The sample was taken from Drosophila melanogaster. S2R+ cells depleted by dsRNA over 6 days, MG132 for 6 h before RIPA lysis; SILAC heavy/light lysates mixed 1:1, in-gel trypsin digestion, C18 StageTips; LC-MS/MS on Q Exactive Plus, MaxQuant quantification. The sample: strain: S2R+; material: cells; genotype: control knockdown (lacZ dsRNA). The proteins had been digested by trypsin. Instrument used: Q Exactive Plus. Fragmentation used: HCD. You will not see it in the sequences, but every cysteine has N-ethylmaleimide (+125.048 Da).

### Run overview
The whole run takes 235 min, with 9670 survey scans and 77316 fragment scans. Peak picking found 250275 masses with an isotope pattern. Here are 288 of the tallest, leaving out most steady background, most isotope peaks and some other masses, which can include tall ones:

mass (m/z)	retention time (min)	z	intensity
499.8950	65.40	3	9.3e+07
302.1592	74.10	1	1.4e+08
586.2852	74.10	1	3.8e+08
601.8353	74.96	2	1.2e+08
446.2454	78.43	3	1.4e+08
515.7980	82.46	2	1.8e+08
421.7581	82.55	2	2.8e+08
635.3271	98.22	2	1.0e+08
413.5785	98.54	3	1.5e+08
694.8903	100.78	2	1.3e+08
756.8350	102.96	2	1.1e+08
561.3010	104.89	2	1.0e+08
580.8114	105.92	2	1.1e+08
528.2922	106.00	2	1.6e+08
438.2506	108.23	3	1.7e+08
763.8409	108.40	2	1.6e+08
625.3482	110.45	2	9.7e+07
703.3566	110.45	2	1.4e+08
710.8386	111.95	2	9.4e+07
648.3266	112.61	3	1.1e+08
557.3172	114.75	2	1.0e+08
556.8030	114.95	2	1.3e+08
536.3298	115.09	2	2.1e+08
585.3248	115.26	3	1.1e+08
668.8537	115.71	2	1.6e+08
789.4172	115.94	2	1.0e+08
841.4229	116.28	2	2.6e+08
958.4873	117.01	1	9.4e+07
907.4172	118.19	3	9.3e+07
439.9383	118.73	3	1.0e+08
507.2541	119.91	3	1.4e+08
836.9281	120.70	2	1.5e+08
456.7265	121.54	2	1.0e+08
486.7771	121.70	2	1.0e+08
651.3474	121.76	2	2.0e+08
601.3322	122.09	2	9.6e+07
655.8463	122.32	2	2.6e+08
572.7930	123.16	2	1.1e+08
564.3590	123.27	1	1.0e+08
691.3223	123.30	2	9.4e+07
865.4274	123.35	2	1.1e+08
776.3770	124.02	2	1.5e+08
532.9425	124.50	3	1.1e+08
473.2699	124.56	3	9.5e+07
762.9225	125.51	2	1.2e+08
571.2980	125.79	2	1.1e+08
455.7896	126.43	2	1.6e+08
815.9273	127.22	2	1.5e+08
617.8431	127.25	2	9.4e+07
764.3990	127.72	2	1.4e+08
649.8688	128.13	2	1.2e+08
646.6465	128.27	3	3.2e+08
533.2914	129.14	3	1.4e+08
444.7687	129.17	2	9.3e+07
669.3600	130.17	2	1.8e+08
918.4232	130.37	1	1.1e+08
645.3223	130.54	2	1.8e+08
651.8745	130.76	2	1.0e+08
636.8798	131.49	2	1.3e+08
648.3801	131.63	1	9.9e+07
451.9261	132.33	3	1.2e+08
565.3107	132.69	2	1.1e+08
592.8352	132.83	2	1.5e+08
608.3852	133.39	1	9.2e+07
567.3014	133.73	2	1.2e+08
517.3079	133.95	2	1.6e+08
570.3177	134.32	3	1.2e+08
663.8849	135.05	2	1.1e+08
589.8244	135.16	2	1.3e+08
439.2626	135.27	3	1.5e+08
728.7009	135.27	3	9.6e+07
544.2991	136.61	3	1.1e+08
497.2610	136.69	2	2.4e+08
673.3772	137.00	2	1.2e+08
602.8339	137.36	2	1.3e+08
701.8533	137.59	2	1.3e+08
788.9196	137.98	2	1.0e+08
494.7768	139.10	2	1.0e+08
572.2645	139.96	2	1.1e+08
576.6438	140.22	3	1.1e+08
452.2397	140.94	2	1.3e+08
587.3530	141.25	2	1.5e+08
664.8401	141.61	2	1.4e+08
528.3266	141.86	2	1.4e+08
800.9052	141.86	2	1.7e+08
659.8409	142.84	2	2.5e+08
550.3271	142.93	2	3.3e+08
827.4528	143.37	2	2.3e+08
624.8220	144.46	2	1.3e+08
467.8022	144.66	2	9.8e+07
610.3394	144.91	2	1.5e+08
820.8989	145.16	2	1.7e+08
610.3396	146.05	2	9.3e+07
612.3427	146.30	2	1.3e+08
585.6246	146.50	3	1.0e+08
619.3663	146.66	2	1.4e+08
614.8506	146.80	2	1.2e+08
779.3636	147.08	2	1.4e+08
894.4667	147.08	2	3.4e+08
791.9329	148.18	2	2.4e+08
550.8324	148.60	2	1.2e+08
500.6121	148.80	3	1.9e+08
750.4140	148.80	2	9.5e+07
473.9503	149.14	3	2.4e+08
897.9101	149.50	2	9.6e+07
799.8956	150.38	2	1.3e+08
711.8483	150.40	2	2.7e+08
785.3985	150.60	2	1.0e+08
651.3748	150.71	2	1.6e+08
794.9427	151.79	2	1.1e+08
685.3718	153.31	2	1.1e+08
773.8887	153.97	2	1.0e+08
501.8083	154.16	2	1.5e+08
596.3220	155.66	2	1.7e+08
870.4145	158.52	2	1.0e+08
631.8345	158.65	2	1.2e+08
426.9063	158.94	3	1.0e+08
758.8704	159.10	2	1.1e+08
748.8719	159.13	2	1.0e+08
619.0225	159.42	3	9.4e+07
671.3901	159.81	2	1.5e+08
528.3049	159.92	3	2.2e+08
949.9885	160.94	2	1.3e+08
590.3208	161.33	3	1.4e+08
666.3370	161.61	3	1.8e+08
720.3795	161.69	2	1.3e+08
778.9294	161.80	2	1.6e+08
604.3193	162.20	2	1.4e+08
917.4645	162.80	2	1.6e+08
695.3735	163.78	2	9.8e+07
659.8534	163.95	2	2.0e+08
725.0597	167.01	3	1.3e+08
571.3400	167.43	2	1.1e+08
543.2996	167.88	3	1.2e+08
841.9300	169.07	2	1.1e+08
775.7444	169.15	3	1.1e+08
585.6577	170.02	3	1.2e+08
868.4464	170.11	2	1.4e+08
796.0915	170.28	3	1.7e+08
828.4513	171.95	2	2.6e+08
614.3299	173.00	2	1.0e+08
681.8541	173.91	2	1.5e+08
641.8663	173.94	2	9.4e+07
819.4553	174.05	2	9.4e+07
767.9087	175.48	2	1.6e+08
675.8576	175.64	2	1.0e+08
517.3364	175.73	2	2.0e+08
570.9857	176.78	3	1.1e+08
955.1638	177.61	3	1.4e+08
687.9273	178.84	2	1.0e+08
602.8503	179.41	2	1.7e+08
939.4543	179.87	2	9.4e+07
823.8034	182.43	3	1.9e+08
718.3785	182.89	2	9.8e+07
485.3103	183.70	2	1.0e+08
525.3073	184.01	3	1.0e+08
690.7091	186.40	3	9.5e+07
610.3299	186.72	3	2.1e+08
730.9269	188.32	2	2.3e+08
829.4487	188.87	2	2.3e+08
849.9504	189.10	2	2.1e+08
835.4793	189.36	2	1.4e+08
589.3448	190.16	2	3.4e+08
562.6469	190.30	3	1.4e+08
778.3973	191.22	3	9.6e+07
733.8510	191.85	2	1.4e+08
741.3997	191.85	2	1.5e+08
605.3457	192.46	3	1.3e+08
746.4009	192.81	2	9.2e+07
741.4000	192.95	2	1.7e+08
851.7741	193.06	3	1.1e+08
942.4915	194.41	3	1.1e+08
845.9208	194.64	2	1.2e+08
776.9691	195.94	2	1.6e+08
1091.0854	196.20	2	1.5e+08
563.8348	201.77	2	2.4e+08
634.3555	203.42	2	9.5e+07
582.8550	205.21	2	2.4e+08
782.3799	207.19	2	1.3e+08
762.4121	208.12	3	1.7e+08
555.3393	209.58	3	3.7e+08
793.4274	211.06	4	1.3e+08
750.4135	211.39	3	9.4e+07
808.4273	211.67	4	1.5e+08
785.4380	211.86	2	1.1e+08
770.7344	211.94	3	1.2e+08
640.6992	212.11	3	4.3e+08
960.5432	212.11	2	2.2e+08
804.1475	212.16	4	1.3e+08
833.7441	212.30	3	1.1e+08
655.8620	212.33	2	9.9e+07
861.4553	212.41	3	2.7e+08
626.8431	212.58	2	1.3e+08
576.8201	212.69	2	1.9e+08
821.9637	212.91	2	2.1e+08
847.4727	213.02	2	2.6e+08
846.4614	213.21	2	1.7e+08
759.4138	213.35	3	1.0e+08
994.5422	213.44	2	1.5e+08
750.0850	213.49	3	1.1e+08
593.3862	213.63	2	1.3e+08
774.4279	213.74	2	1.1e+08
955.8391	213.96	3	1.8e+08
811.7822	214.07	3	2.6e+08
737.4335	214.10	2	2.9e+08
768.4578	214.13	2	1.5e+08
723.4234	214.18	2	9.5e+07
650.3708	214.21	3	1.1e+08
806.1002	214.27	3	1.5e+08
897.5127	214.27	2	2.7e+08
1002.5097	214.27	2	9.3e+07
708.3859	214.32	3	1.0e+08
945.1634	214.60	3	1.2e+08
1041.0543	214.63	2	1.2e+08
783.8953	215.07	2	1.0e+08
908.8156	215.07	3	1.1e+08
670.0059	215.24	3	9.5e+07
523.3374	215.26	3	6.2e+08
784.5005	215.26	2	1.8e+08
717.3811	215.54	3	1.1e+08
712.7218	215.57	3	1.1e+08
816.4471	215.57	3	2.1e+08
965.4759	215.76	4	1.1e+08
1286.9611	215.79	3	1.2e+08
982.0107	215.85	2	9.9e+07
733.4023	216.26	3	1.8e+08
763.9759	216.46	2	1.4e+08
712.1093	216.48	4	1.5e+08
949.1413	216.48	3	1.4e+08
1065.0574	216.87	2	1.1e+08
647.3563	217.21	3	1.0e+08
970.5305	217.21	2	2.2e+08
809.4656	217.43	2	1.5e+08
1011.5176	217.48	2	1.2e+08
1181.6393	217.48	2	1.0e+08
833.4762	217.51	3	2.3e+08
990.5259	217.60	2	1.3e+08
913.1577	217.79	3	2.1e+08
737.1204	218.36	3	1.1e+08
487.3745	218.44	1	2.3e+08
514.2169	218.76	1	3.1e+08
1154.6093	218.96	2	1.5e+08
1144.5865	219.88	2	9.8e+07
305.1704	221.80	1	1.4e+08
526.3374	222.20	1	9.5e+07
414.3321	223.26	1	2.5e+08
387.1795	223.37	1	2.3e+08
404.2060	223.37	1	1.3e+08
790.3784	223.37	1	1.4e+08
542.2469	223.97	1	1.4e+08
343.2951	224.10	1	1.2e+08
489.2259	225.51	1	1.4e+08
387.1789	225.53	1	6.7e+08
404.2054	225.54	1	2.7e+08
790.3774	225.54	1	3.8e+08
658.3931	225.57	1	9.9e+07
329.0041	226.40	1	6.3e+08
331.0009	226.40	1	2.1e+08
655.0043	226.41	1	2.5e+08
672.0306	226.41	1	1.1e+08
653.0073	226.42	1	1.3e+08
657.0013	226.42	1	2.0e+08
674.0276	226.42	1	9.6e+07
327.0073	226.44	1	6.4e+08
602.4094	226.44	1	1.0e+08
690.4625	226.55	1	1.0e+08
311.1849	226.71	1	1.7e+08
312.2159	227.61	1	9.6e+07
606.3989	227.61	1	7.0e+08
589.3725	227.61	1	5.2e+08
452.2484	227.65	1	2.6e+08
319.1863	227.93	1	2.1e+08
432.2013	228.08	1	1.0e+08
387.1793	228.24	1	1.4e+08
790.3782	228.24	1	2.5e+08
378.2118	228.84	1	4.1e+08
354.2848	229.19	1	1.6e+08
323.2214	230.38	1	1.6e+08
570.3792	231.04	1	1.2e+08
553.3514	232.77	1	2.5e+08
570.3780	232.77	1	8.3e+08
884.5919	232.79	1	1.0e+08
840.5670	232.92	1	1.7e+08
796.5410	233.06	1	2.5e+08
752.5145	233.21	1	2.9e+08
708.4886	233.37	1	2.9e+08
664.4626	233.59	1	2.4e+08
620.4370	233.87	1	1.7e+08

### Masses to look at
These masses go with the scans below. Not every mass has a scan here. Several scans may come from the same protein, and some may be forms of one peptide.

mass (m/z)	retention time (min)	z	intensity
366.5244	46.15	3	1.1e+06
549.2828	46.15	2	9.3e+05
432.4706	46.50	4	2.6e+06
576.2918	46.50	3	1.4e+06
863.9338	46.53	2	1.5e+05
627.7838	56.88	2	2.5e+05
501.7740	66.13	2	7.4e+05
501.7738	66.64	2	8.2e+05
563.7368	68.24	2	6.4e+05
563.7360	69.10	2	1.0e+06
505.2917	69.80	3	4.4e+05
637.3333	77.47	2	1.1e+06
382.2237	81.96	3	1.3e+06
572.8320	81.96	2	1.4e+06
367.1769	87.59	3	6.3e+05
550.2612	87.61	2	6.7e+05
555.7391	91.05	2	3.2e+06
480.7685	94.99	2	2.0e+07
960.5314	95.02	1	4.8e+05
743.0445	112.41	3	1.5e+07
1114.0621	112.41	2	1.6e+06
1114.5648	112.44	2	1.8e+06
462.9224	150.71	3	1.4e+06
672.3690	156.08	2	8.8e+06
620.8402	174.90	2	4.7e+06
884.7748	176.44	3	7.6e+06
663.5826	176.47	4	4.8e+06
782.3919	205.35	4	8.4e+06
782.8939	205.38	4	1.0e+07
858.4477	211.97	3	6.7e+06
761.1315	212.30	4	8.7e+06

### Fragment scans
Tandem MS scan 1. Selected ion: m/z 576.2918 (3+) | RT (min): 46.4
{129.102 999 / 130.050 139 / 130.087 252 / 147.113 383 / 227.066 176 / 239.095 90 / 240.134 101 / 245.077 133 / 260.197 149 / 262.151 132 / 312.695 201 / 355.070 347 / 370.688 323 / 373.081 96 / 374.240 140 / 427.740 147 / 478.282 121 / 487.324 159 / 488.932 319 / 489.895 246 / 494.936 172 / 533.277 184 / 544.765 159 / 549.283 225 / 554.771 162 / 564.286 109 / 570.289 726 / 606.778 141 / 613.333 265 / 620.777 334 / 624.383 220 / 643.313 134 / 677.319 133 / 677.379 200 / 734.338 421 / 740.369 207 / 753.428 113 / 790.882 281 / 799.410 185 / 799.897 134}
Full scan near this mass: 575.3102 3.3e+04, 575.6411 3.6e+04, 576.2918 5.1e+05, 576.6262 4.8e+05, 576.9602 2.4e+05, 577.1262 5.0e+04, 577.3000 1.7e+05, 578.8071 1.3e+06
Proposed peptides:
- [Acetyl]-SDEKKGGETEHINLK, 0.99
Protein: Small ubiquitin-related modifier (Sumo, O97102)
Peaks accounted for:
147.113	y(1)
260.197	y(2)
374.240	y(3)
487.324	y(4)
624.383	y(5)
312.695	y(5)²⁺
753.428	y(6)
427.740	y(7)²⁺
549.283	y(10)²⁺
613.333	y(11)²⁺
677.379	y(12)²⁺
494.936	y(13)³⁺
799.410	y(14)²⁺
533.277	y(14)³⁺
130.050	b(1)
245.077	b(2)
620.777	b(11)²⁺
677.319	b(12)²⁺
734.338	b(13)²⁺
790.882	b(14)²⁺
129.102	y(1)-H2O
130.087	y(1)-NH3
227.066	b(2)-H2O
570.289	p-H2O³⁺

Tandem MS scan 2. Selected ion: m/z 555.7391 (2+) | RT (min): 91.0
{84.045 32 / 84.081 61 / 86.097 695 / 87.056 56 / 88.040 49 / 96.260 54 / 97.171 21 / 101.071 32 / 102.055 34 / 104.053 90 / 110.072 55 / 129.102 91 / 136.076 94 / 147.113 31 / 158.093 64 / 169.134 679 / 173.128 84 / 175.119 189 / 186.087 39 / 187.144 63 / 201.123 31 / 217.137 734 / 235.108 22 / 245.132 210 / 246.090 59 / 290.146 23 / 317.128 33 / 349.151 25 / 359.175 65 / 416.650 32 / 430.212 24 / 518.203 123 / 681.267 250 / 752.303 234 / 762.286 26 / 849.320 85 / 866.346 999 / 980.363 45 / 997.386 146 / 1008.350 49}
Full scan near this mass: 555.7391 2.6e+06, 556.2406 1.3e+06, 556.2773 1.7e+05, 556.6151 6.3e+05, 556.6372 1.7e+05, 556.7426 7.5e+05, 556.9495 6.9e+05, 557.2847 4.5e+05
Proposed peptides:
- LMNAYCDR, 0.99
Protein: Small ubiquitin-related modifier (Sumo, O97102)
Peaks accounted for:
175.119	y(1)
290.146	y(2)
518.203	y(3)
681.267	y(4)
752.303	y(5)
866.346	y(6)
997.386	y(7)
245.132	b(2)
359.175	b(3)
430.212	b(4)
158.093	y(1)-NH3
849.320	y(6)-NH3
980.363	y(7)-NH3
217.137	a(2)
186.087	int. NA
235.108	int. AY
246.090	int. MN
317.128	int. MNA
349.151	int. NAY
86.097	immonium L/I
87.056	immonium N
88.040	immonium D
104.053	immonium M
136.076	immonium Y

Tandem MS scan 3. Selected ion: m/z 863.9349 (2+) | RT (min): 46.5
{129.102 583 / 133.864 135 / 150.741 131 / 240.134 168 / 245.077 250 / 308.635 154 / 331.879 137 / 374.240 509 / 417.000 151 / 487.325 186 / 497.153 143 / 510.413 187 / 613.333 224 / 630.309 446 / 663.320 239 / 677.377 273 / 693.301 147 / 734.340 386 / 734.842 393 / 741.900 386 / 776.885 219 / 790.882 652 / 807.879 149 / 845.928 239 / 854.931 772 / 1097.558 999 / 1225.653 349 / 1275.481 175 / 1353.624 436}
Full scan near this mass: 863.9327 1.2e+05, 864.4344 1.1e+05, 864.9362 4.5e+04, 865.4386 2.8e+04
The same neutral mass as scan 1, in a different charge state and at about the same time. The peaks in common include scan 1's b(2), b(13)²⁺, b(14)²⁺, y(3), y(4), y(11)²⁺ and y(12)²⁺.
Proposed peptides:
- [Acetyl]-SDEKKGGETEHINLK, 0.99
Protein: Small ubiquitin-related modifier (Sumo, O97102)
Peaks accounted for:
374.240	y(3)
487.325	y(4)
1097.558	y(10)
1225.653	y(11)
613.333	y(11)²⁺
677.377	y(12)²⁺
741.900	y(13)²⁺
245.077	b(2)
630.309	b(5)
1353.624	b(12)
734.340	b(13)²⁺
790.882	b(14)²⁺
129.102	y(1)-H2O
854.931	p-H2O²⁺
734.842	b(13)²⁺ 13C

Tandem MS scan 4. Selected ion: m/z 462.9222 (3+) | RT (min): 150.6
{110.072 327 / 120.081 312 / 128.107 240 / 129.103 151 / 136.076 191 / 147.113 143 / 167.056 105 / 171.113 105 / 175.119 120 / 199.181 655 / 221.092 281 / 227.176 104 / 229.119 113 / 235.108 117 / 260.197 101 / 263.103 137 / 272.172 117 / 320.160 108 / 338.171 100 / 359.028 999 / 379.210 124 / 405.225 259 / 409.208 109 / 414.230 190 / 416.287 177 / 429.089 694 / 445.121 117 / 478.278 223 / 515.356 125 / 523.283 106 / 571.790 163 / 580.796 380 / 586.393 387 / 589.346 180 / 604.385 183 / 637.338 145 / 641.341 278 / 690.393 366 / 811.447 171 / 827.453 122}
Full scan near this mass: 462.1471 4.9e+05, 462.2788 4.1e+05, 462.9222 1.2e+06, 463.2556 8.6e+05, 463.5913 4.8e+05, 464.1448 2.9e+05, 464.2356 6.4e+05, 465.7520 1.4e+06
Proposed peptides:
- LIDFAHTAFVPR, 0.99
Protein: Kinase (Ip6k, Q9W2E9)
Peaks accounted for:
175.119	y(1)
272.172	y(2)
589.346	y(5)
690.393	y(6)
827.453	y(7)
414.230	y(7)²⁺
523.283	y(9)²⁺
580.796	y(10)²⁺
637.338	y(11)²⁺
227.176	b(2)
405.225	y(7)-H2O²⁺
571.790	y(10)-H2O²⁺
199.181	a(2)
320.160	int. TAF
110.072	immonium H
120.081	immonium F
Probably mixed in: LGLYVFGR (2+, m/z 462.77): b(2) 171.113, y(3) 379.210, y(4) 478.278, y(5) 641.341, y(7) 811.447

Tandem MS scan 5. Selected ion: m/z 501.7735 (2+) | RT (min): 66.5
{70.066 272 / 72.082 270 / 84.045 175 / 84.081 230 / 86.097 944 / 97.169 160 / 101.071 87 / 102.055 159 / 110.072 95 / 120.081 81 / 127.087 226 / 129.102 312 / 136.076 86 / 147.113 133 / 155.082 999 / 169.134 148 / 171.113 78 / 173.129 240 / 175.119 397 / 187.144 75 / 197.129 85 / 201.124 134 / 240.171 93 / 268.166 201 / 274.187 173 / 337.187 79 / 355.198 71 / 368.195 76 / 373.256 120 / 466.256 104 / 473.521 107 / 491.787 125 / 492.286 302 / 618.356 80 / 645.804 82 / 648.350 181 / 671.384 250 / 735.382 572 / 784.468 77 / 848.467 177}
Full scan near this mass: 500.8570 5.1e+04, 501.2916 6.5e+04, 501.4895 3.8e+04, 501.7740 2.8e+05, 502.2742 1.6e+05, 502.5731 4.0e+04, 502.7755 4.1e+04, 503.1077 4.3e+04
Proposed peptides:
- [Delta:H(2)C(2)]-AGLSM[Oxidation]QVVR, 0.85
Protein: Small ubiquitin-related modifier (Sumo, O97102)
Peaks accounted for:
175.119	y(1)
274.187	y(2)
373.256	y(3)
648.350	y(5)
735.382	y(6)
368.195	y(6)²⁺
848.467	y(7)
155.082	b(2)
268.166	b(3)
355.198	b(4)
671.384	y(6)-CH4SO
784.468	y(7)-CH4SO
337.187	b(4)-H2O
70.066	a(1)
127.087	a(2)
240.171	a(3)
171.113	int. GL
173.129	int. LS-CO
201.124	int. LS
72.082	immonium V
84.045	immonium Q-NH3
86.097	immonium L/I
101.071	immonium Q

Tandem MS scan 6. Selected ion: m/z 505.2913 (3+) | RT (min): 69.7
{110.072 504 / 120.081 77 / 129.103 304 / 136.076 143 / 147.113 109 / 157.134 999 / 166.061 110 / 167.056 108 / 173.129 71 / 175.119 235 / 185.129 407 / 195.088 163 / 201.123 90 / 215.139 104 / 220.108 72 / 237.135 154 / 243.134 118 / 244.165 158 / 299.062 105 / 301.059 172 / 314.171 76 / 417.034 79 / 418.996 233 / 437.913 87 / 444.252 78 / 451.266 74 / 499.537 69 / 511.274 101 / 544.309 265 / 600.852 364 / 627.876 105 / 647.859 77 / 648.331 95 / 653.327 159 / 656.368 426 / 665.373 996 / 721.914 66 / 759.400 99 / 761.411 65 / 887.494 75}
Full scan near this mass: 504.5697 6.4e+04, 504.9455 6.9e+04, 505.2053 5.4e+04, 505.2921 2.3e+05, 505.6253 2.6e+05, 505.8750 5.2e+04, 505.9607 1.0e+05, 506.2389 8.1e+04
Proposed peptides:
- AIELSLKENKGSPK, 0.99
Protein: Jak pathway signal transduction adaptor molecule (Stam, Q9XTL2)
Peaks accounted for:
147.113	y(1)
244.165	y(2)
759.400	y(7)
887.494	y(8)
444.252	y(8)²⁺
544.309	y(10)²⁺
600.852	y(11)²⁺
665.373	y(12)²⁺
721.914	y(13)²⁺
185.129	b(2)
314.171	b(3)
129.103	y(1)-H2O
656.368	y(12)-H2O²⁺
157.134	a(2)
173.129	int. LS-CO
201.123	int. LS
215.139	int. IE-CO
243.134	int. IE

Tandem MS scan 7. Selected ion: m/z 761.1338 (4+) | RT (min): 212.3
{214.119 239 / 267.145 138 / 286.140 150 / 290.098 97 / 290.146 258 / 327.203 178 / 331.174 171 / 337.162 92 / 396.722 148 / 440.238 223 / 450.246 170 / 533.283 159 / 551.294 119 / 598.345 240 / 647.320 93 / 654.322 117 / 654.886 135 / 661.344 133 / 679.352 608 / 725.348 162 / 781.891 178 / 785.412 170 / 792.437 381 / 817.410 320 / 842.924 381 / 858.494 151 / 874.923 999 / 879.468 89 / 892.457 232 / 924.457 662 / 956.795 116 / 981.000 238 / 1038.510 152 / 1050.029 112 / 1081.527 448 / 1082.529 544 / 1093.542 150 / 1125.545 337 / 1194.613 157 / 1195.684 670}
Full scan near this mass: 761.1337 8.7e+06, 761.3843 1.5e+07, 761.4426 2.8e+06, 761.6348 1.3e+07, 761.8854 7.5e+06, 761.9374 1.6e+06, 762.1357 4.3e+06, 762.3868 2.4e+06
Proposed peptides:
- HAQLTQLSSDLVDAINLYHTLM[Oxidation]RDDR, 0.99
Protein: Jak pathway signal transduction adaptor molecule (Stam, Q9XTL2)
Peaks accounted for:
290.146	y(2)
725.348	y(11)²⁺
781.891	y(12)²⁺
817.410	y(13)²⁺
874.923	y(14)²⁺
924.457	y(15)²⁺
981.000	y(16)²⁺
1038.510	y(17)²⁺
1125.545	y(19)²⁺
337.162	b(3)
450.246	b(4)
551.294	b(5)
679.352	b(6)
792.437	b(7)
396.722	b(7)²⁺
879.468	b(8)
440.238	b(8)²⁺
1081.527	b(10)
1194.613	b(11)
785.412	y(13)-CH4SO²⁺
842.924	y(14)-CH4SO²⁺
892.457	y(15)-CH4SO²⁺
1093.542	y(19)-CH4SO²⁺
533.283	b(5)-H2O
267.145	b(5)-H2O²⁺
661.344	b(6)-H2O
331.174	b(6)-H2O²⁺
286.140	int. VDA
290.098	int. SSD
1082.529	b(10) 13C

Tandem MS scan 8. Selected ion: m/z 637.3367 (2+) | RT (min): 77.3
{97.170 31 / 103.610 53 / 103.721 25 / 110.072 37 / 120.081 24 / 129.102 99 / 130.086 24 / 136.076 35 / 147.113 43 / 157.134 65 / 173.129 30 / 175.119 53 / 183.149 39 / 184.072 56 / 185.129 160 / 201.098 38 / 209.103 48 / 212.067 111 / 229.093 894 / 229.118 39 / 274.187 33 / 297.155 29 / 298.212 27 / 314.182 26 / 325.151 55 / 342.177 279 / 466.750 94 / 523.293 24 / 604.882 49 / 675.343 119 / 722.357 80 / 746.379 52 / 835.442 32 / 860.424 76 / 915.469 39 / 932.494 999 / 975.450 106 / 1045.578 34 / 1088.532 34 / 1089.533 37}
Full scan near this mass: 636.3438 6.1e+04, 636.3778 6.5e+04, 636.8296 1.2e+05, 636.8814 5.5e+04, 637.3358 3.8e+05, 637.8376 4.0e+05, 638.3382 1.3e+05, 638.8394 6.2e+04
Proposed peptides:
- NNIPIYQQQR, 0.99
Protein: Jak pathway signal transduction adaptor molecule (Stam, Q9XTL2)
Peaks accounted for:
175.119	y(1)
722.357	y(5)
835.442	y(6)
932.494	y(7)
466.750	y(7)²⁺
1045.578	y(8)
523.293	y(8)²⁺
229.093	b(2)
342.177	b(3)
915.469	y(7)-NH3
212.067	b(2)-NH3
325.151	b(3)-NH3
201.098	a(2)
314.182	a(3)
136.076	immonium Y

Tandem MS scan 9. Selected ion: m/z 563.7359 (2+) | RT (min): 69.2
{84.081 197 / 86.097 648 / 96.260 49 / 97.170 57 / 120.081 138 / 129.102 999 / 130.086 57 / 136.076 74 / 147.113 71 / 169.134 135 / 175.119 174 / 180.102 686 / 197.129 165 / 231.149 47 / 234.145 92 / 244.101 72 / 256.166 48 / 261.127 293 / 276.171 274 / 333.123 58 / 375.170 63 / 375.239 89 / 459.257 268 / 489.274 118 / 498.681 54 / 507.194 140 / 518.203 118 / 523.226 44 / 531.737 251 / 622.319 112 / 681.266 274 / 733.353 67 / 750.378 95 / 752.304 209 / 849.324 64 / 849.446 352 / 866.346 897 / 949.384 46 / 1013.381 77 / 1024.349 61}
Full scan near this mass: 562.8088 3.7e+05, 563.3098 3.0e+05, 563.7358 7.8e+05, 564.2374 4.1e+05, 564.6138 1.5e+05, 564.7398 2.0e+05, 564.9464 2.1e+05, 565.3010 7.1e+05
Against scan 2, the neutral mass is about 15.99 Da heavier. Shared peaks include scan 2's y(1), y(3), y(4), y(5) and y(6). Shifted by that mass: scan 2's b(2) to 261.127, b(3) to 375.170, y(7) to 1013.381.
Proposed peptides:
- LM[Oxidation]NAYCDR, 0.99
Protein: Small ubiquitin-related modifier (Sumo, O97102)
Peaks accounted for:
175.119	y(1)
518.203	y(3)
681.266	y(4)
752.304	y(5)
866.346	y(6)
1013.381	y(7)
507.194	y(7)²⁺
261.127	b(2)
375.170	b(3)
849.324	y(6)-NH3
949.384	y(7)-CH4SO
498.681	y(7)-NH3²⁺
197.129	b(2)-CH4SO
531.737	p-CH4SO²⁺
333.123	int. M[Oxidation]NA
86.097	immonium L/I
136.076	immonium Y
Probably mixed in: FKVQYPQSK (2+, m/z 562.81): y(1) 147.113, y(2) 234.145, b(2) 276.171, b(3) 375.239, y(4) 459.257, y(5) 622.319, y(6) 750.378, y(7) 849.446

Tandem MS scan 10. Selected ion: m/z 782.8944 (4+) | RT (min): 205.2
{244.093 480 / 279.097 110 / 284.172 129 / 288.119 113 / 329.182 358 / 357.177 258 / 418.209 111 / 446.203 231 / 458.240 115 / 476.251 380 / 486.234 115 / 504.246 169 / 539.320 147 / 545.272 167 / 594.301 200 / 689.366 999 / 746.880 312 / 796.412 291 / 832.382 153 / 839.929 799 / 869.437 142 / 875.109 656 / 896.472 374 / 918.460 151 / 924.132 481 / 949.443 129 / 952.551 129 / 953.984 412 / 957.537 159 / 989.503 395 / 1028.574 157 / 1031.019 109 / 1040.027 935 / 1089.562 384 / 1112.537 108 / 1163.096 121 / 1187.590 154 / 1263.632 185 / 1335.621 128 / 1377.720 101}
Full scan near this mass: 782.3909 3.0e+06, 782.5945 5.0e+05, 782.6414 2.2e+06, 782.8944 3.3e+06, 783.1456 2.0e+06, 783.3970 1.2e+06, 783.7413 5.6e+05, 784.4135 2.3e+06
Proposed peptides:
- GEGLFPSNFVTADLSVDPERLDINQQHK with an M+2 precursor, 0.99
Protein: Jak pathway signal transduction adaptor molecule (Stam, Q9XTL2)
Peaks accounted for:
284.172	y(2)
1377.720	y(11)
689.366	y(11)²⁺
746.880	y(12)²⁺
796.412	y(13)²⁺
839.929	y(14)²⁺
896.472	y(15)²⁺
953.984	y(16)²⁺
989.503	y(17)²⁺
1040.027	y(18)²⁺
1089.562	y(19)²⁺
1163.096	y(20)²⁺
1263.632	y(22)²⁺
875.109	y(23)³⁺
924.132	y(24)³⁺
244.093	b(3)
357.177	b(4)
504.246	b(5)
949.443	b(9)
1335.621	b(13)
1031.019	y(18)-H2O²⁺
486.234	b(5)-H2O
329.182	a(4)
476.251	a(5)
288.119	int. TAD
446.203	int. FPSN
545.272	int. PSNFV

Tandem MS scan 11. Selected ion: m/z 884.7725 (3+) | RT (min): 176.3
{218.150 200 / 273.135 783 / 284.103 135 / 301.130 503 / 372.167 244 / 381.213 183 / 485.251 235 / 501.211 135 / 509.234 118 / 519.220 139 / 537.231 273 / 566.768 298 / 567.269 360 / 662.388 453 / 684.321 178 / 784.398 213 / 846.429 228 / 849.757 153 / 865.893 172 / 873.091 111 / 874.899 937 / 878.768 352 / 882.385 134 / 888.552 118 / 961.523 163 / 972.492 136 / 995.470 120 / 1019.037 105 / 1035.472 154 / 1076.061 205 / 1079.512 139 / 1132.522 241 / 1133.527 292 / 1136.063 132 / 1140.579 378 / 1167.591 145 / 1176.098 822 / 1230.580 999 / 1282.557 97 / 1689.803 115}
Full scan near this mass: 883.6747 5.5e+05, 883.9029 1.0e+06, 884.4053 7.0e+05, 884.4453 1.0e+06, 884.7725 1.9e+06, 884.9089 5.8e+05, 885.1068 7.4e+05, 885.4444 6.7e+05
Proposed peptides:
- NWAENDYKNDRELDLIPALYAK with an M+1 precursor, 0.90
Protein: Jak pathway signal transduction adaptor molecule (Stam, Q9XTL2)
Peaks accounted for:
218.150	y(2)
381.213	y(3)
662.388	y(6)
888.552	y(8)
961.523	y(16)²⁺
1019.037	y(17)²⁺
1076.061	y(18)²⁺
1140.579	y(19)²⁺
1176.098	y(20)²⁺
784.398	y(20)³⁺
846.429	y(21)³⁺
301.130	b(2)
372.167	b(3)
501.211	b(4)
882.385	b(14)²⁺
995.470	b(16)²⁺
1079.512	b(18)²⁺
1136.063	b(19)²⁺
1167.591	y(20)-NH3²⁺
284.103	b(2)-NH3
273.135	a(2)
878.768	p-NH3³⁺

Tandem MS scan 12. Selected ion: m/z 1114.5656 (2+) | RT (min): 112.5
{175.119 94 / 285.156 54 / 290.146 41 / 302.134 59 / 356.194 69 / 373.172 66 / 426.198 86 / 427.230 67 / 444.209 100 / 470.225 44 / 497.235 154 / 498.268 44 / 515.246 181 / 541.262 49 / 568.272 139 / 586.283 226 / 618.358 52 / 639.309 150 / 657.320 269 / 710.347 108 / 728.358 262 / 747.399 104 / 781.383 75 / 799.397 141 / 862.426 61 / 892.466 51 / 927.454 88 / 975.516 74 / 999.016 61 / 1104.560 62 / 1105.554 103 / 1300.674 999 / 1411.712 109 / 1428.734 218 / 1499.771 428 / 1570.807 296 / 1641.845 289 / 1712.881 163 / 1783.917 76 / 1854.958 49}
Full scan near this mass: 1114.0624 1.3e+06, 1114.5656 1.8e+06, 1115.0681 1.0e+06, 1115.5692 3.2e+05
Proposed peptides:
- TEAAAAAAAAQPVEIDESKIDR with an M+1 precursor, 0.99
Protein: Jak pathway signal transduction adaptor molecule (Stam, Q9XTL2)
Peaks accounted for:
175.119	y(1)
290.146	y(2)
618.358	y(5)
747.399	y(6)
862.426	y(7)
975.516	y(8)
1104.560	y(9)
1300.674	y(11)
1428.734	y(12)
1499.771	y(13)
1570.807	y(14)
1641.845	y(15)
1712.881	y(16)
1783.917	y(17)
892.466	y(17)²⁺
1854.958	y(18)
999.016	y(20)²⁺
302.134	b(3)
373.172	b(4)
444.209	b(5)
515.246	b(6)
586.283	b(7)
657.320	b(8)
728.358	b(9)
799.397	b(10)
927.454	b(11)
1411.712	y(12)-NH3
426.198	b(5)-H2O
497.235	b(6)-H2O
568.272	b(7)-H2O
639.309	b(8)-H2O
710.347	b(9)-H2O
781.383	b(10)-H2O
1105.554	p-NH3²⁺
285.156	int. AAAA

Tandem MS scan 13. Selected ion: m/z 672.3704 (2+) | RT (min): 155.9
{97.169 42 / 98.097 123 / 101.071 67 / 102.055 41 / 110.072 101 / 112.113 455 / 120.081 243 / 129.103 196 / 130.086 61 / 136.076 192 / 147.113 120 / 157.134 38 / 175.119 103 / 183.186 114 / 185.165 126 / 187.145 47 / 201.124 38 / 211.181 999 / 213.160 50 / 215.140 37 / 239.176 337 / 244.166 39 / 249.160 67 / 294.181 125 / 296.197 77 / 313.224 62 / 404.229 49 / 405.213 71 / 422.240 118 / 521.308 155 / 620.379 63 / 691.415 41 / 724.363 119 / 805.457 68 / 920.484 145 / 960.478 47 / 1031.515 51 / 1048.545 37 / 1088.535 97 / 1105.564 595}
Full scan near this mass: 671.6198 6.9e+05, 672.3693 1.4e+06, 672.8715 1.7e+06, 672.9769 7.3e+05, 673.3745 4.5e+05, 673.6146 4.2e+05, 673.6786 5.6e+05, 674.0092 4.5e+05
Proposed peptides:
- [Delta:H(2)C(2)]-VLGQDNAVVQFK, 0.75
Protein: Small ubiquitin-related modifier (Sumo, O97102), if the peptide is right
Peaks accounted for:
147.113	y(1)
294.181	y(2)
422.240	y(3)
521.308	y(4)
620.379	y(5)
691.415	y(6)
805.457	y(7)
920.484	y(8)
1048.545	y(9)
1105.564	y(10)
239.176	b(2)
296.197	b(3)
724.363	b(7)
129.103	y(1)-H2O
130.086	y(1)-NH3
404.229	y(3)-H2O
405.213	y(3)-NH3
1031.515	y(9)-NH3
1088.535	y(10)-NH3
98.097	a(1)
211.181	a(2)
101.071	immonium Q
120.081	immonium F

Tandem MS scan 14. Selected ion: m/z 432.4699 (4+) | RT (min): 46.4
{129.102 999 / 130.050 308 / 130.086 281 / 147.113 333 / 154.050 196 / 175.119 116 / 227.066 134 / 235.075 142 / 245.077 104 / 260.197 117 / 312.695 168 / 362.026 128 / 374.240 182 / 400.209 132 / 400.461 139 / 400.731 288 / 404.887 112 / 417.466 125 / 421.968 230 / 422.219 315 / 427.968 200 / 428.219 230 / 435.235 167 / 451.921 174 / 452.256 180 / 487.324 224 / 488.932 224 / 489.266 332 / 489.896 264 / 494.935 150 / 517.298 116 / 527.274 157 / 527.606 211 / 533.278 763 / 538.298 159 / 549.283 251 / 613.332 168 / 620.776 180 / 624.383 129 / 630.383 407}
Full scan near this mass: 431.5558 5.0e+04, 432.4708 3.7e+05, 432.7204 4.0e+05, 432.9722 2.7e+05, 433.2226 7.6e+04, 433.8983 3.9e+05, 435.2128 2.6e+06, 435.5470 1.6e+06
Same neutral mass as scan 1, at another charge and at about the same time. Shared peaks include that scan's y(3), y(4), y(5), y(5)²⁺, y(10)²⁺, y(11)²⁺, y(13)³⁺ and y(14)³⁺.
Proposed peptides:
- [Acetyl]-SDEKKGGETEHINLK, 0.99
Protein: Small ubiquitin-related modifier (Sumo, O97102)
Peaks accounted for:
147.113	y(1)
260.197	y(2)
374.240	y(3)
487.324	y(4)
624.383	y(5)
312.695	y(5)²⁺
549.283	y(10)²⁺
613.332	y(11)²⁺
451.921	y(12)³⁺
494.935	y(13)³⁺
533.278	y(14)³⁺
400.209	y(14)⁴⁺
130.050	b(1)
245.077	b(2)
620.776	b(11)²⁺
489.896	b(13)³⁺
129.102	y(1)-H2O
130.086	y(1)-NH3
227.066	b(2)-H2O
427.968	p-H2O⁴⁺
400.461	y(14)⁴⁺ 13C
428.219	p-H2O⁴⁺ 13C
452.256	y(12)³⁺ 13C

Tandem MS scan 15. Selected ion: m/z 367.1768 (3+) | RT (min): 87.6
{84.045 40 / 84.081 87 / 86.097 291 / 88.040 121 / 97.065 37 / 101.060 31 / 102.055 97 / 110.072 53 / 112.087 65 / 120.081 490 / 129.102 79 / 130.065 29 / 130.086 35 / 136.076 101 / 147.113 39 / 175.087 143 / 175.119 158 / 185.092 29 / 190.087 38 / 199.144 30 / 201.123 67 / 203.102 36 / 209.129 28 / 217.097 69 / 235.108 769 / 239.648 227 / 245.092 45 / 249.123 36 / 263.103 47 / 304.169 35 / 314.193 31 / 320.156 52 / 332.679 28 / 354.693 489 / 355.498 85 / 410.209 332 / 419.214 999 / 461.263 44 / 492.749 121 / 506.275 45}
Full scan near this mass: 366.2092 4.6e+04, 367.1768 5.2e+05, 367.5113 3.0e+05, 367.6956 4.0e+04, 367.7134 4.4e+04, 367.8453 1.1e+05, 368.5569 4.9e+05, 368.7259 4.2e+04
Proposed peptides:
- DFETEFRR, 0.99
Protein: Jak pathway signal transduction adaptor molecule (Stam, Q9XTL2)
Peaks accounted for:
175.119	y(1)
239.648	y(3)²⁺
304.169	y(4)²⁺
354.693	y(5)²⁺
419.214	y(6)²⁺
492.749	y(7)²⁺
263.103	b(2)
314.193	y(2)-NH3
461.263	y(3)-NH3
410.209	y(6)-H2O²⁺
245.092	b(2)-H2O
88.040	a(1)
235.108	a(2)
84.045	immonium E-H2O
102.055	immonium E
112.087	immonium R-NH3
120.081	immonium F

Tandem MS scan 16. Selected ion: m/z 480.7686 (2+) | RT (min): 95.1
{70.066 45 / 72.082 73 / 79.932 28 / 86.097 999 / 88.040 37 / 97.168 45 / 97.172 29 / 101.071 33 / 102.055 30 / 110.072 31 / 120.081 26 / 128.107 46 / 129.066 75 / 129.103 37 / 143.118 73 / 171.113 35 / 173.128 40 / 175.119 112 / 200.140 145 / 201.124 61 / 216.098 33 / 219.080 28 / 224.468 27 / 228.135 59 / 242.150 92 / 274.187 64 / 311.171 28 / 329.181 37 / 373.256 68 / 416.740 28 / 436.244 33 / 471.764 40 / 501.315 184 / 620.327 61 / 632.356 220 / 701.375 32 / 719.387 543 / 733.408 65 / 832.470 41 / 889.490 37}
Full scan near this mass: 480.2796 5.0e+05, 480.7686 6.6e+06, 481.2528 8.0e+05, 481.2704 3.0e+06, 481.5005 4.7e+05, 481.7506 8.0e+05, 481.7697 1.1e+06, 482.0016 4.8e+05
Against scan 5, this peptide measures about 42.01 Da lighter. Shared peaks include scan 5's y(1), y(2) and y(3).
Proposed peptides:
- AGLSMQVVR, 0.99
Protein: Small ubiquitin-related modifier (Sumo, O97102)
Peaks accounted for:
175.119	y(1)
274.187	y(2)
373.256	y(3)
501.315	y(4)
632.356	y(5)
719.387	y(6)
832.470	y(7)
416.740	y(7)²⁺
889.490	y(8)
129.066	b(2)
242.150	b(3)
329.181	b(4)
701.375	y(6)-H2O
436.244	y(8)-H2O²⁺
311.171	b(4)-H2O
101.071	a(2)
471.764	p-H2O²⁺
143.118	int. GL-CO
171.113	int. GL
173.128	int. LS-CO
200.140	int. QV-CO
201.124	int. LS
219.080	int. SM
228.135	int. QV
72.082	immonium V
86.097	immonium L/I

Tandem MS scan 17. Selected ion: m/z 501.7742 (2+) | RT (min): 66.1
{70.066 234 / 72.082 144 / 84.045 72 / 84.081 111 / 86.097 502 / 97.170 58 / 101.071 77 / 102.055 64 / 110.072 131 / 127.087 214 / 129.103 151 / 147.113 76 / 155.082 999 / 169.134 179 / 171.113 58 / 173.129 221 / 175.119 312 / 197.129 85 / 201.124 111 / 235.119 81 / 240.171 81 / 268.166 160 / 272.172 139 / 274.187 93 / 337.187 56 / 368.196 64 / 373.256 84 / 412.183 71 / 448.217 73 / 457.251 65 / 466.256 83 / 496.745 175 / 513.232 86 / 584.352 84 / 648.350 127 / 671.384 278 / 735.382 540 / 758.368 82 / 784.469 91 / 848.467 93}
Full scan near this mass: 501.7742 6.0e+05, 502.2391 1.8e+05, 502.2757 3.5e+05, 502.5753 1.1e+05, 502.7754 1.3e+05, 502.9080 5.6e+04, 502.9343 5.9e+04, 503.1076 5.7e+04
The same precursor as scan 5 and at about the same time. Shared peaks include scan 5's b(3), y(1), y(2), y(3), y(5), y(6), y(6)²⁺ and y(7).
Proposed peptides:
- [Delta:H(2)C(2)]-AGLSM[Oxidation]QVVR, 0.85
Protein: Small ubiquitin-related modifier (Sumo, O97102)
Peaks accounted for:
175.119	y(1)
274.187	y(2)
373.256	y(3)
648.350	y(5)
735.382	y(6)
368.196	y(6)²⁺
848.467	y(7)
155.082	b(2)
268.166	b(3)
584.352	y(5)-CH4SO
671.384	y(6)-CH4SO
784.469	y(7)-CH4SO
337.187	b(4)-H2O
70.066	a(1)
127.087	a(2)
240.171	a(3)
171.113	int. GL
173.129	int. LS-CO
201.124	int. LS
72.082	immonium V
84.045	immonium Q-NH3
86.097	immonium L/I
101.071	immonium Q

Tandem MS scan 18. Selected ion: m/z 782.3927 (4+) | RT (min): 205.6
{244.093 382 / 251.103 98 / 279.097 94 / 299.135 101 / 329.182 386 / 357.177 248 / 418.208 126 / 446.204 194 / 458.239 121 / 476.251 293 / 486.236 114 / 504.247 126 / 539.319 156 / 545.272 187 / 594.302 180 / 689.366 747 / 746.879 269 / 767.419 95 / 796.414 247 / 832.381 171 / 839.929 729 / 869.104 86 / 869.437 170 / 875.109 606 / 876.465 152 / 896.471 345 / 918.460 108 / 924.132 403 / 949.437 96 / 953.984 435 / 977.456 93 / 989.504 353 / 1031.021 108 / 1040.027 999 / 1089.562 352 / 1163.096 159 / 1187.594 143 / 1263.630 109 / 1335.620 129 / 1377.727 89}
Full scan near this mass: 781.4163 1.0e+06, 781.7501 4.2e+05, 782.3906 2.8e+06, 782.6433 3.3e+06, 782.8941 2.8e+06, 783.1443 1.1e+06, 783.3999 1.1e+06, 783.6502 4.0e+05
Proposed peptides:
- GEGLFPSNFVTADLSVDPERLDINQQHK, 0.99
Protein: Jak pathway signal transduction adaptor molecule (Stam, Q9XTL2)
Peaks accounted for:
767.419	y(6)
1377.727	y(11)
689.366	y(11)²⁺
746.879	y(12)²⁺
796.414	y(13)²⁺
839.929	y(14)²⁺
896.471	y(15)²⁺
953.984	y(16)²⁺
989.504	y(17)²⁺
1040.027	y(18)²⁺
1089.562	y(19)²⁺
1163.096	y(20)²⁺
1263.630	y(22)²⁺
875.109	y(23)³⁺
924.132	y(24)³⁺
244.093	b(3)
357.177	b(4)
504.247	b(5)
949.437	b(9)
1335.620	b(13)
1031.021	y(18)-H2O²⁺
486.236	b(5)-H2O
329.182	a(4)
476.251	a(5)
299.135	int. PSN
446.204	int. FPSN
545.272	int. PSNFV

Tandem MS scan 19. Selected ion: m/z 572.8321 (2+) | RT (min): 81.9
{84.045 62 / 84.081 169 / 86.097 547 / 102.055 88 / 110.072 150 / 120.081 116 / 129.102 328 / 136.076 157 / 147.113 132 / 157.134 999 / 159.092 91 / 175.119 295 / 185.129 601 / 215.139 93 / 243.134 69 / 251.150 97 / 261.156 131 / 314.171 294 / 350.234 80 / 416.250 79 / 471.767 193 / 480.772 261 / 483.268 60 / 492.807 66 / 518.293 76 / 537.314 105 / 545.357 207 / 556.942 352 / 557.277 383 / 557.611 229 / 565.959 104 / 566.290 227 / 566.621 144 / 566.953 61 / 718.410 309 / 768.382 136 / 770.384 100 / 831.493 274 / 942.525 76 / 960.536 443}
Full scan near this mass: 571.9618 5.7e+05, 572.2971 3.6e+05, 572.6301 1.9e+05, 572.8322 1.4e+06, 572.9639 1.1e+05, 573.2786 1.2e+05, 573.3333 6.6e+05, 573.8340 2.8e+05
Against scan 6, this peptide measures about 369.20 Da lighter. The peaks in common include scan 6's b(2), b(3) and y(1). Moved by the same mass, divided by the ion's charge: scan 6's y(8) to 518.293 (y(4) here), y(11)²⁺ to 416.250 (y(7)²⁺ here), y(12)²⁺ to 480.772 (y(8)²⁺ here), y(13)²⁺ to 537.314 (y(9)²⁺ here).
Proposed peptides:
- AIELSLKENK, 0.99
Protein: Jak pathway signal transduction adaptor molecule (Stam, Q9XTL2)
Peaks accounted for:
147.113	y(1)
261.156	y(2)
518.293	y(4)
718.410	y(6)
831.493	y(7)
416.250	y(7)²⁺
960.536	y(8)
480.772	y(8)²⁺
537.314	y(9)²⁺
185.129	b(2)
314.171	b(3)
129.102	y(1)-H2O
942.525	y(8)-H2O
471.767	y(8)-H2O²⁺
157.134	a(2)
215.139	int. IE-CO
243.134	int. IE
84.045	immonium E-H2O
84.081	immonium K-NH3
86.097	immonium L/I
102.055	immonium E

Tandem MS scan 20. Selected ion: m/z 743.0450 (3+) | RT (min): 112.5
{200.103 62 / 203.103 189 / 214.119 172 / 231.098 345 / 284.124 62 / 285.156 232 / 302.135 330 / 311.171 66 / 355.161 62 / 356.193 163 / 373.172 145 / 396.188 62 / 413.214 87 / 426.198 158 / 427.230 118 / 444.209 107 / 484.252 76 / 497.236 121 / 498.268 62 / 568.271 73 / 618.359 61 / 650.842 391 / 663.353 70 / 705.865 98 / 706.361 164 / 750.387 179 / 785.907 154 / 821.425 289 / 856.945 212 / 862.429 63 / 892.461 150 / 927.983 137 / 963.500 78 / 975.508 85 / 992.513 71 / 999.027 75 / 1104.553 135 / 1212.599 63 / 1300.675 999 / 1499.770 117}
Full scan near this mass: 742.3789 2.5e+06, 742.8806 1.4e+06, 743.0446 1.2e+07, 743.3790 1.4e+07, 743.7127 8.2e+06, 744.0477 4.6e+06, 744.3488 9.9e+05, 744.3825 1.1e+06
Proposed peptides:
- TEAAAAAAAAQPVEIDESKIDR, 0.99
Protein: Jak pathway signal transduction adaptor molecule (Stam, Q9XTL2)
Peaks accounted for:
618.359	y(5)
862.429	y(7)
975.508	y(8)
1104.553	y(9)
1300.675	y(11)
650.842	y(11)²⁺
1499.770	y(13)
750.387	y(13)²⁺
785.907	y(14)²⁺
821.425	y(15)²⁺
856.945	y(16)²⁺
892.461	y(17)²⁺
927.983	y(18)²⁺
963.500	y(19)²⁺
999.027	y(20)²⁺
231.098	b(2)
302.135	b(3)
373.172	b(4)
444.209	b(5)
705.865	y(12)-H2O²⁺
706.361	y(12)-NH3²⁺
284.124	b(3)-H2O
355.161	b(4)-H2O
426.198	b(5)-H2O
497.236	b(6)-H2O
568.271	b(7)-H2O
203.103	a(2)
200.103	int. AQ
214.119	int. AAA
285.156	int. AAAA

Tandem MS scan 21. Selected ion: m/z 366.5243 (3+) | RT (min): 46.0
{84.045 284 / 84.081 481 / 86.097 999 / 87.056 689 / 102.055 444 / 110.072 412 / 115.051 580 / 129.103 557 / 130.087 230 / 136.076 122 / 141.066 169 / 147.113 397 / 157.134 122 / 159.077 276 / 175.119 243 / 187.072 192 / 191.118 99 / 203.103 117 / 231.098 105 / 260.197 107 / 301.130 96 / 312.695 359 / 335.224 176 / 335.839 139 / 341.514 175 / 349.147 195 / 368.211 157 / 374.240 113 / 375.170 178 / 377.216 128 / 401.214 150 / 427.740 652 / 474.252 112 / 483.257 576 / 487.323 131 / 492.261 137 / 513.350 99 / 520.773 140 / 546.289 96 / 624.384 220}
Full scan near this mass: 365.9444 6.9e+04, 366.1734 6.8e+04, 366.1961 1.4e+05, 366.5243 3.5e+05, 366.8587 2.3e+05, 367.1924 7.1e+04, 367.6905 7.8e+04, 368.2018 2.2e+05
Relative to scan 14, this peptide measures about 629.30 Da lighter. Shared peaks include scan 14's y(1), y(2), y(3), y(4), y(5) and y(5)²⁺.
Proposed peptides:
- GGETEHINLK, 0.99
Protein: Small ubiquitin-related modifier (Sumo, O97102)
Peaks accounted for:
147.113	y(1)
260.197	y(2)
374.240	y(3)
487.323	y(4)
624.384	y(5)
312.695	y(5)²⁺
377.216	y(6)²⁺
427.740	y(7)²⁺
492.261	y(8)²⁺
520.773	y(9)²⁺
115.051	b(2)
129.103	y(1)-H2O
130.087	y(1)-NH3
368.211	y(6)-H2O²⁺
483.257	y(8)-H2O²⁺
87.056	a(2)
159.077	int. GE-CO
187.072	int. GE
203.103	int. ET-CO
231.098	int. ET
84.045	immonium E-H2O
84.081	immonium K-NH3
86.097	immonium L/I
102.055	immonium E
110.072	immonium H

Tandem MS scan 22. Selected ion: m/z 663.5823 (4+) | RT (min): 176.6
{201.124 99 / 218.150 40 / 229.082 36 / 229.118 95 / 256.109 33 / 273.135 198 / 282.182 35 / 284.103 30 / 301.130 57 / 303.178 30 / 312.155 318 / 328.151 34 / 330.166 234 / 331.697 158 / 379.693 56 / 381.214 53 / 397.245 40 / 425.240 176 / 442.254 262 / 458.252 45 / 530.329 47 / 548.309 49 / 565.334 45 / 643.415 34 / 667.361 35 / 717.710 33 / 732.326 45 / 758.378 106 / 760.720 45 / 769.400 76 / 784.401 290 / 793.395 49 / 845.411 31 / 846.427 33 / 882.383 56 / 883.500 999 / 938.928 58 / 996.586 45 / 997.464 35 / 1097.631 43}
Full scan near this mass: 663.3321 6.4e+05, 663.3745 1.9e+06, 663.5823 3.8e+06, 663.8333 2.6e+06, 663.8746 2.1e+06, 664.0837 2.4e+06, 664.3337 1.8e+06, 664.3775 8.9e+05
Proposed peptides:
- NWAENDYKNDRELDLIPALYAK, 0.90
Protein: Jak pathway signal transduction adaptor molecule (Stam, Q9XTL2)
Peaks accounted for:
218.150	y(2)
381.214	y(3)
565.334	y(5)
331.697	y(6)²⁺
717.710	y(18)³⁺
760.720	y(19)³⁺
784.401	y(20)³⁺
846.427	y(21)³⁺
301.130	b(2)
882.383	b(14)²⁺
938.928	b(15)²⁺
201.124	y(2)-NH3
548.309	y(5)-NH3
284.103	b(2)-NH3
273.135	a(2)
282.182	int. IPA
Probably mixed in: DLTIPQLIEQR (2+, m/z 663.37): b(2) 229.118, y(2) 303.178, b(3) 330.166, y(7) 883.500, y(8) 996.586, y(9) 1097.631

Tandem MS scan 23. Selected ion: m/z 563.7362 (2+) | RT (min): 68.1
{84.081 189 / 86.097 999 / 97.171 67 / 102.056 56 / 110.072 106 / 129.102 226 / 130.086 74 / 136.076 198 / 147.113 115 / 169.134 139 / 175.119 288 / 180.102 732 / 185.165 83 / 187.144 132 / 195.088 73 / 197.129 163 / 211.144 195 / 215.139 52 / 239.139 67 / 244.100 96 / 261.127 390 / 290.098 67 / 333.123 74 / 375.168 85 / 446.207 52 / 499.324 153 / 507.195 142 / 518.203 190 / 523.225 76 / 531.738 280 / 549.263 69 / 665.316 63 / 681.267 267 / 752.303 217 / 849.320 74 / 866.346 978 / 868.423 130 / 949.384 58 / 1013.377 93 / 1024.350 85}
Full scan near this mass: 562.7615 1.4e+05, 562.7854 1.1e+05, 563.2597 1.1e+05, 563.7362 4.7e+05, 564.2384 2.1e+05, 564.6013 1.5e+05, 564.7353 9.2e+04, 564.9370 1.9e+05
Same precursor as scan 9. Recurring here: scan 9's b(3), y(1), y(3), y(4), y(5), y(6), y(7) and y(7)²⁺.
Proposed peptides:
- LM[Oxidation]NAYCDR, 0.99
Protein: Small ubiquitin-related modifier (Sumo, O97102)
Peaks accounted for:
175.119	y(1)
518.203	y(3)
681.267	y(4)
752.303	y(5)
866.346	y(6)
1013.377	y(7)
507.195	y(7)²⁺
261.127	b(2)
375.168	b(3)
446.207	b(4)
849.320	y(6)-NH3
949.384	y(7)-CH4SO
197.129	b(2)-CH4SO
531.738	p-CH4SO²⁺
333.123	int. M[Oxidation]NA
86.097	immonium L/I
136.076	immonium Y

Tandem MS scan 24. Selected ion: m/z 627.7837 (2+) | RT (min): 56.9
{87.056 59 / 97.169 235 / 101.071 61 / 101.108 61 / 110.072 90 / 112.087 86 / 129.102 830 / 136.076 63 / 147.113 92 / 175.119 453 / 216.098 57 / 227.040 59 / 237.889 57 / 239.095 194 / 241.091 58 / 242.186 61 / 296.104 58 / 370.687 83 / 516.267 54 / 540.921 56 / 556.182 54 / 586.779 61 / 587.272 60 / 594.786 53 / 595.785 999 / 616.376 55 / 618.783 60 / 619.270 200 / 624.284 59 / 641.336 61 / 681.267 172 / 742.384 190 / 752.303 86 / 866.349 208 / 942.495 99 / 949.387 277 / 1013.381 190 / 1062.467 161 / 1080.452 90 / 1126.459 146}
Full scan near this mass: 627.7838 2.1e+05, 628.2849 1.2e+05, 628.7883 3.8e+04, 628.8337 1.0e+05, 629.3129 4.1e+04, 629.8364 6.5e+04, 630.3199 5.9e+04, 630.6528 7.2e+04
Compared with scan 23, the neutral mass is about 128.09 Da heavier. Recurring here: scan 23's y(1), y(4), y(5), y(6) and y(7).
Proposed peptides:
- KLM[Oxidation]NAYCDR, 0.99
Protein: Small ubiquitin-related modifier (Sumo, O97102)
Peaks accounted for:
175.119	y(1)
681.267	y(4)
752.303	y(5)
866.349	y(6)
1013.381	y(7)
1126.459	y(8)
242.186	b(2)
1080.452	b(8)
949.387	y(7)-CH4SO
1062.467	y(8)-CH4SO
101.108	a(1)
595.785	p-CH4SO²⁺
618.783	p-H2O²⁺
619.270	p-NH3²⁺
87.056	immonium N
112.087	immonium R-NH3
136.076	immonium Y

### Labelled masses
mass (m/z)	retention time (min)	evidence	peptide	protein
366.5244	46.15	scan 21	GGETEHINLK	Sumo
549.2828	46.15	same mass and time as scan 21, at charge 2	GGETEHINLK	Sumo
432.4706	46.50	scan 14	[Acetyl]-SDEKKGGETEHINLK	Sumo
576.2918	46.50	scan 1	[Acetyl]-SDEKKGGETEHINLK	Sumo
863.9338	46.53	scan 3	[Acetyl]-SDEKKGGETEHINLK	Sumo
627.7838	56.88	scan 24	KLM[Oxidation]NAYCDR	Sumo
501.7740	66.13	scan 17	[Delta:H(2)C(2)]-AGLSM[Oxidation]QVVR	Sumo
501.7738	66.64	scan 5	[Delta:H(2)C(2)]-AGLSM[Oxidation]QVVR	Sumo
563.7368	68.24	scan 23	LM[Oxidation]NAYCDR	Sumo
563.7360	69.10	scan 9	LM[Oxidation]NAYCDR	Sumo
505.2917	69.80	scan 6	AIELSLKENKGSPK	Stam
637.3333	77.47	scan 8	NNIPIYQQQR	Stam
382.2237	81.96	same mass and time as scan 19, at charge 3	AIELSLKENK	Stam
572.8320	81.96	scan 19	AIELSLKENK	Stam
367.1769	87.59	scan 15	DFETEFRR	Stam
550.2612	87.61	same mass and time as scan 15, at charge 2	DFETEFRR	Stam
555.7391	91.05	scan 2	LMNAYCDR	Sumo
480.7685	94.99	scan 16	AGLSMQVVR	Sumo
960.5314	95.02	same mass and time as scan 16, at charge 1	AGLSMQVVR	Sumo
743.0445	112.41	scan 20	TEAAAAAAAAQPVEIDESKIDR	Stam
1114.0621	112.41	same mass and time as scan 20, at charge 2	TEAAAAAAAAQPVEIDESKIDR	Stam
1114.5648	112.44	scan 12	TEAAAAAAAAQPVEIDESKIDR with an M+1 precursor	Stam
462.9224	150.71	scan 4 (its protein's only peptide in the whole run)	LIDFAHTAFVPR	Ip6k (rests on one peptide)
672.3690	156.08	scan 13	[Delta:H(2)C(2)]-VLGQDNAVVQFK (uncertain)	Sumo, if the peptide is right
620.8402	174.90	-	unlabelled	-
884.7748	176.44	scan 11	NWAENDYKNDRELDLIPALYAK with an M+1 precursor	Stam
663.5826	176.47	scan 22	NWAENDYKNDRELDLIPALYAK	Stam
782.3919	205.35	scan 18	GEGLFPSNFVTADLSVDPERLDINQQHK	Stam
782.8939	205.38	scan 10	GEGLFPSNFVTADLSVDPERLDINQQHK with an M+2 precursor	Stam
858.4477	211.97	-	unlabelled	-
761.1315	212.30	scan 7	HAQLTQLSSDLVDAINLYHTLM[Oxidation]RDDR	Stam

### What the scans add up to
- Scans 1, 2, 3, 5, 9, 14, 16, 17, 21, 23 and 24: 5 peptides of Small ubiquitin-related modifier (Sumo, O97102). These scans cover residues 2-16 and 37-54 of its 90 residues. Scan 13 may belong here too.
- Scans 6, 7, 8, 10, 11, 12, 15, 18, 19, 20 and 22: 8 peptides of Jak pathway signal transduction adaptor molecule (Stam, Q9XTL2). These scans cover residues 89-96, 115-136, 181-194, 277-304, 324-345, 390-415 and 680-689 of its 689 residues.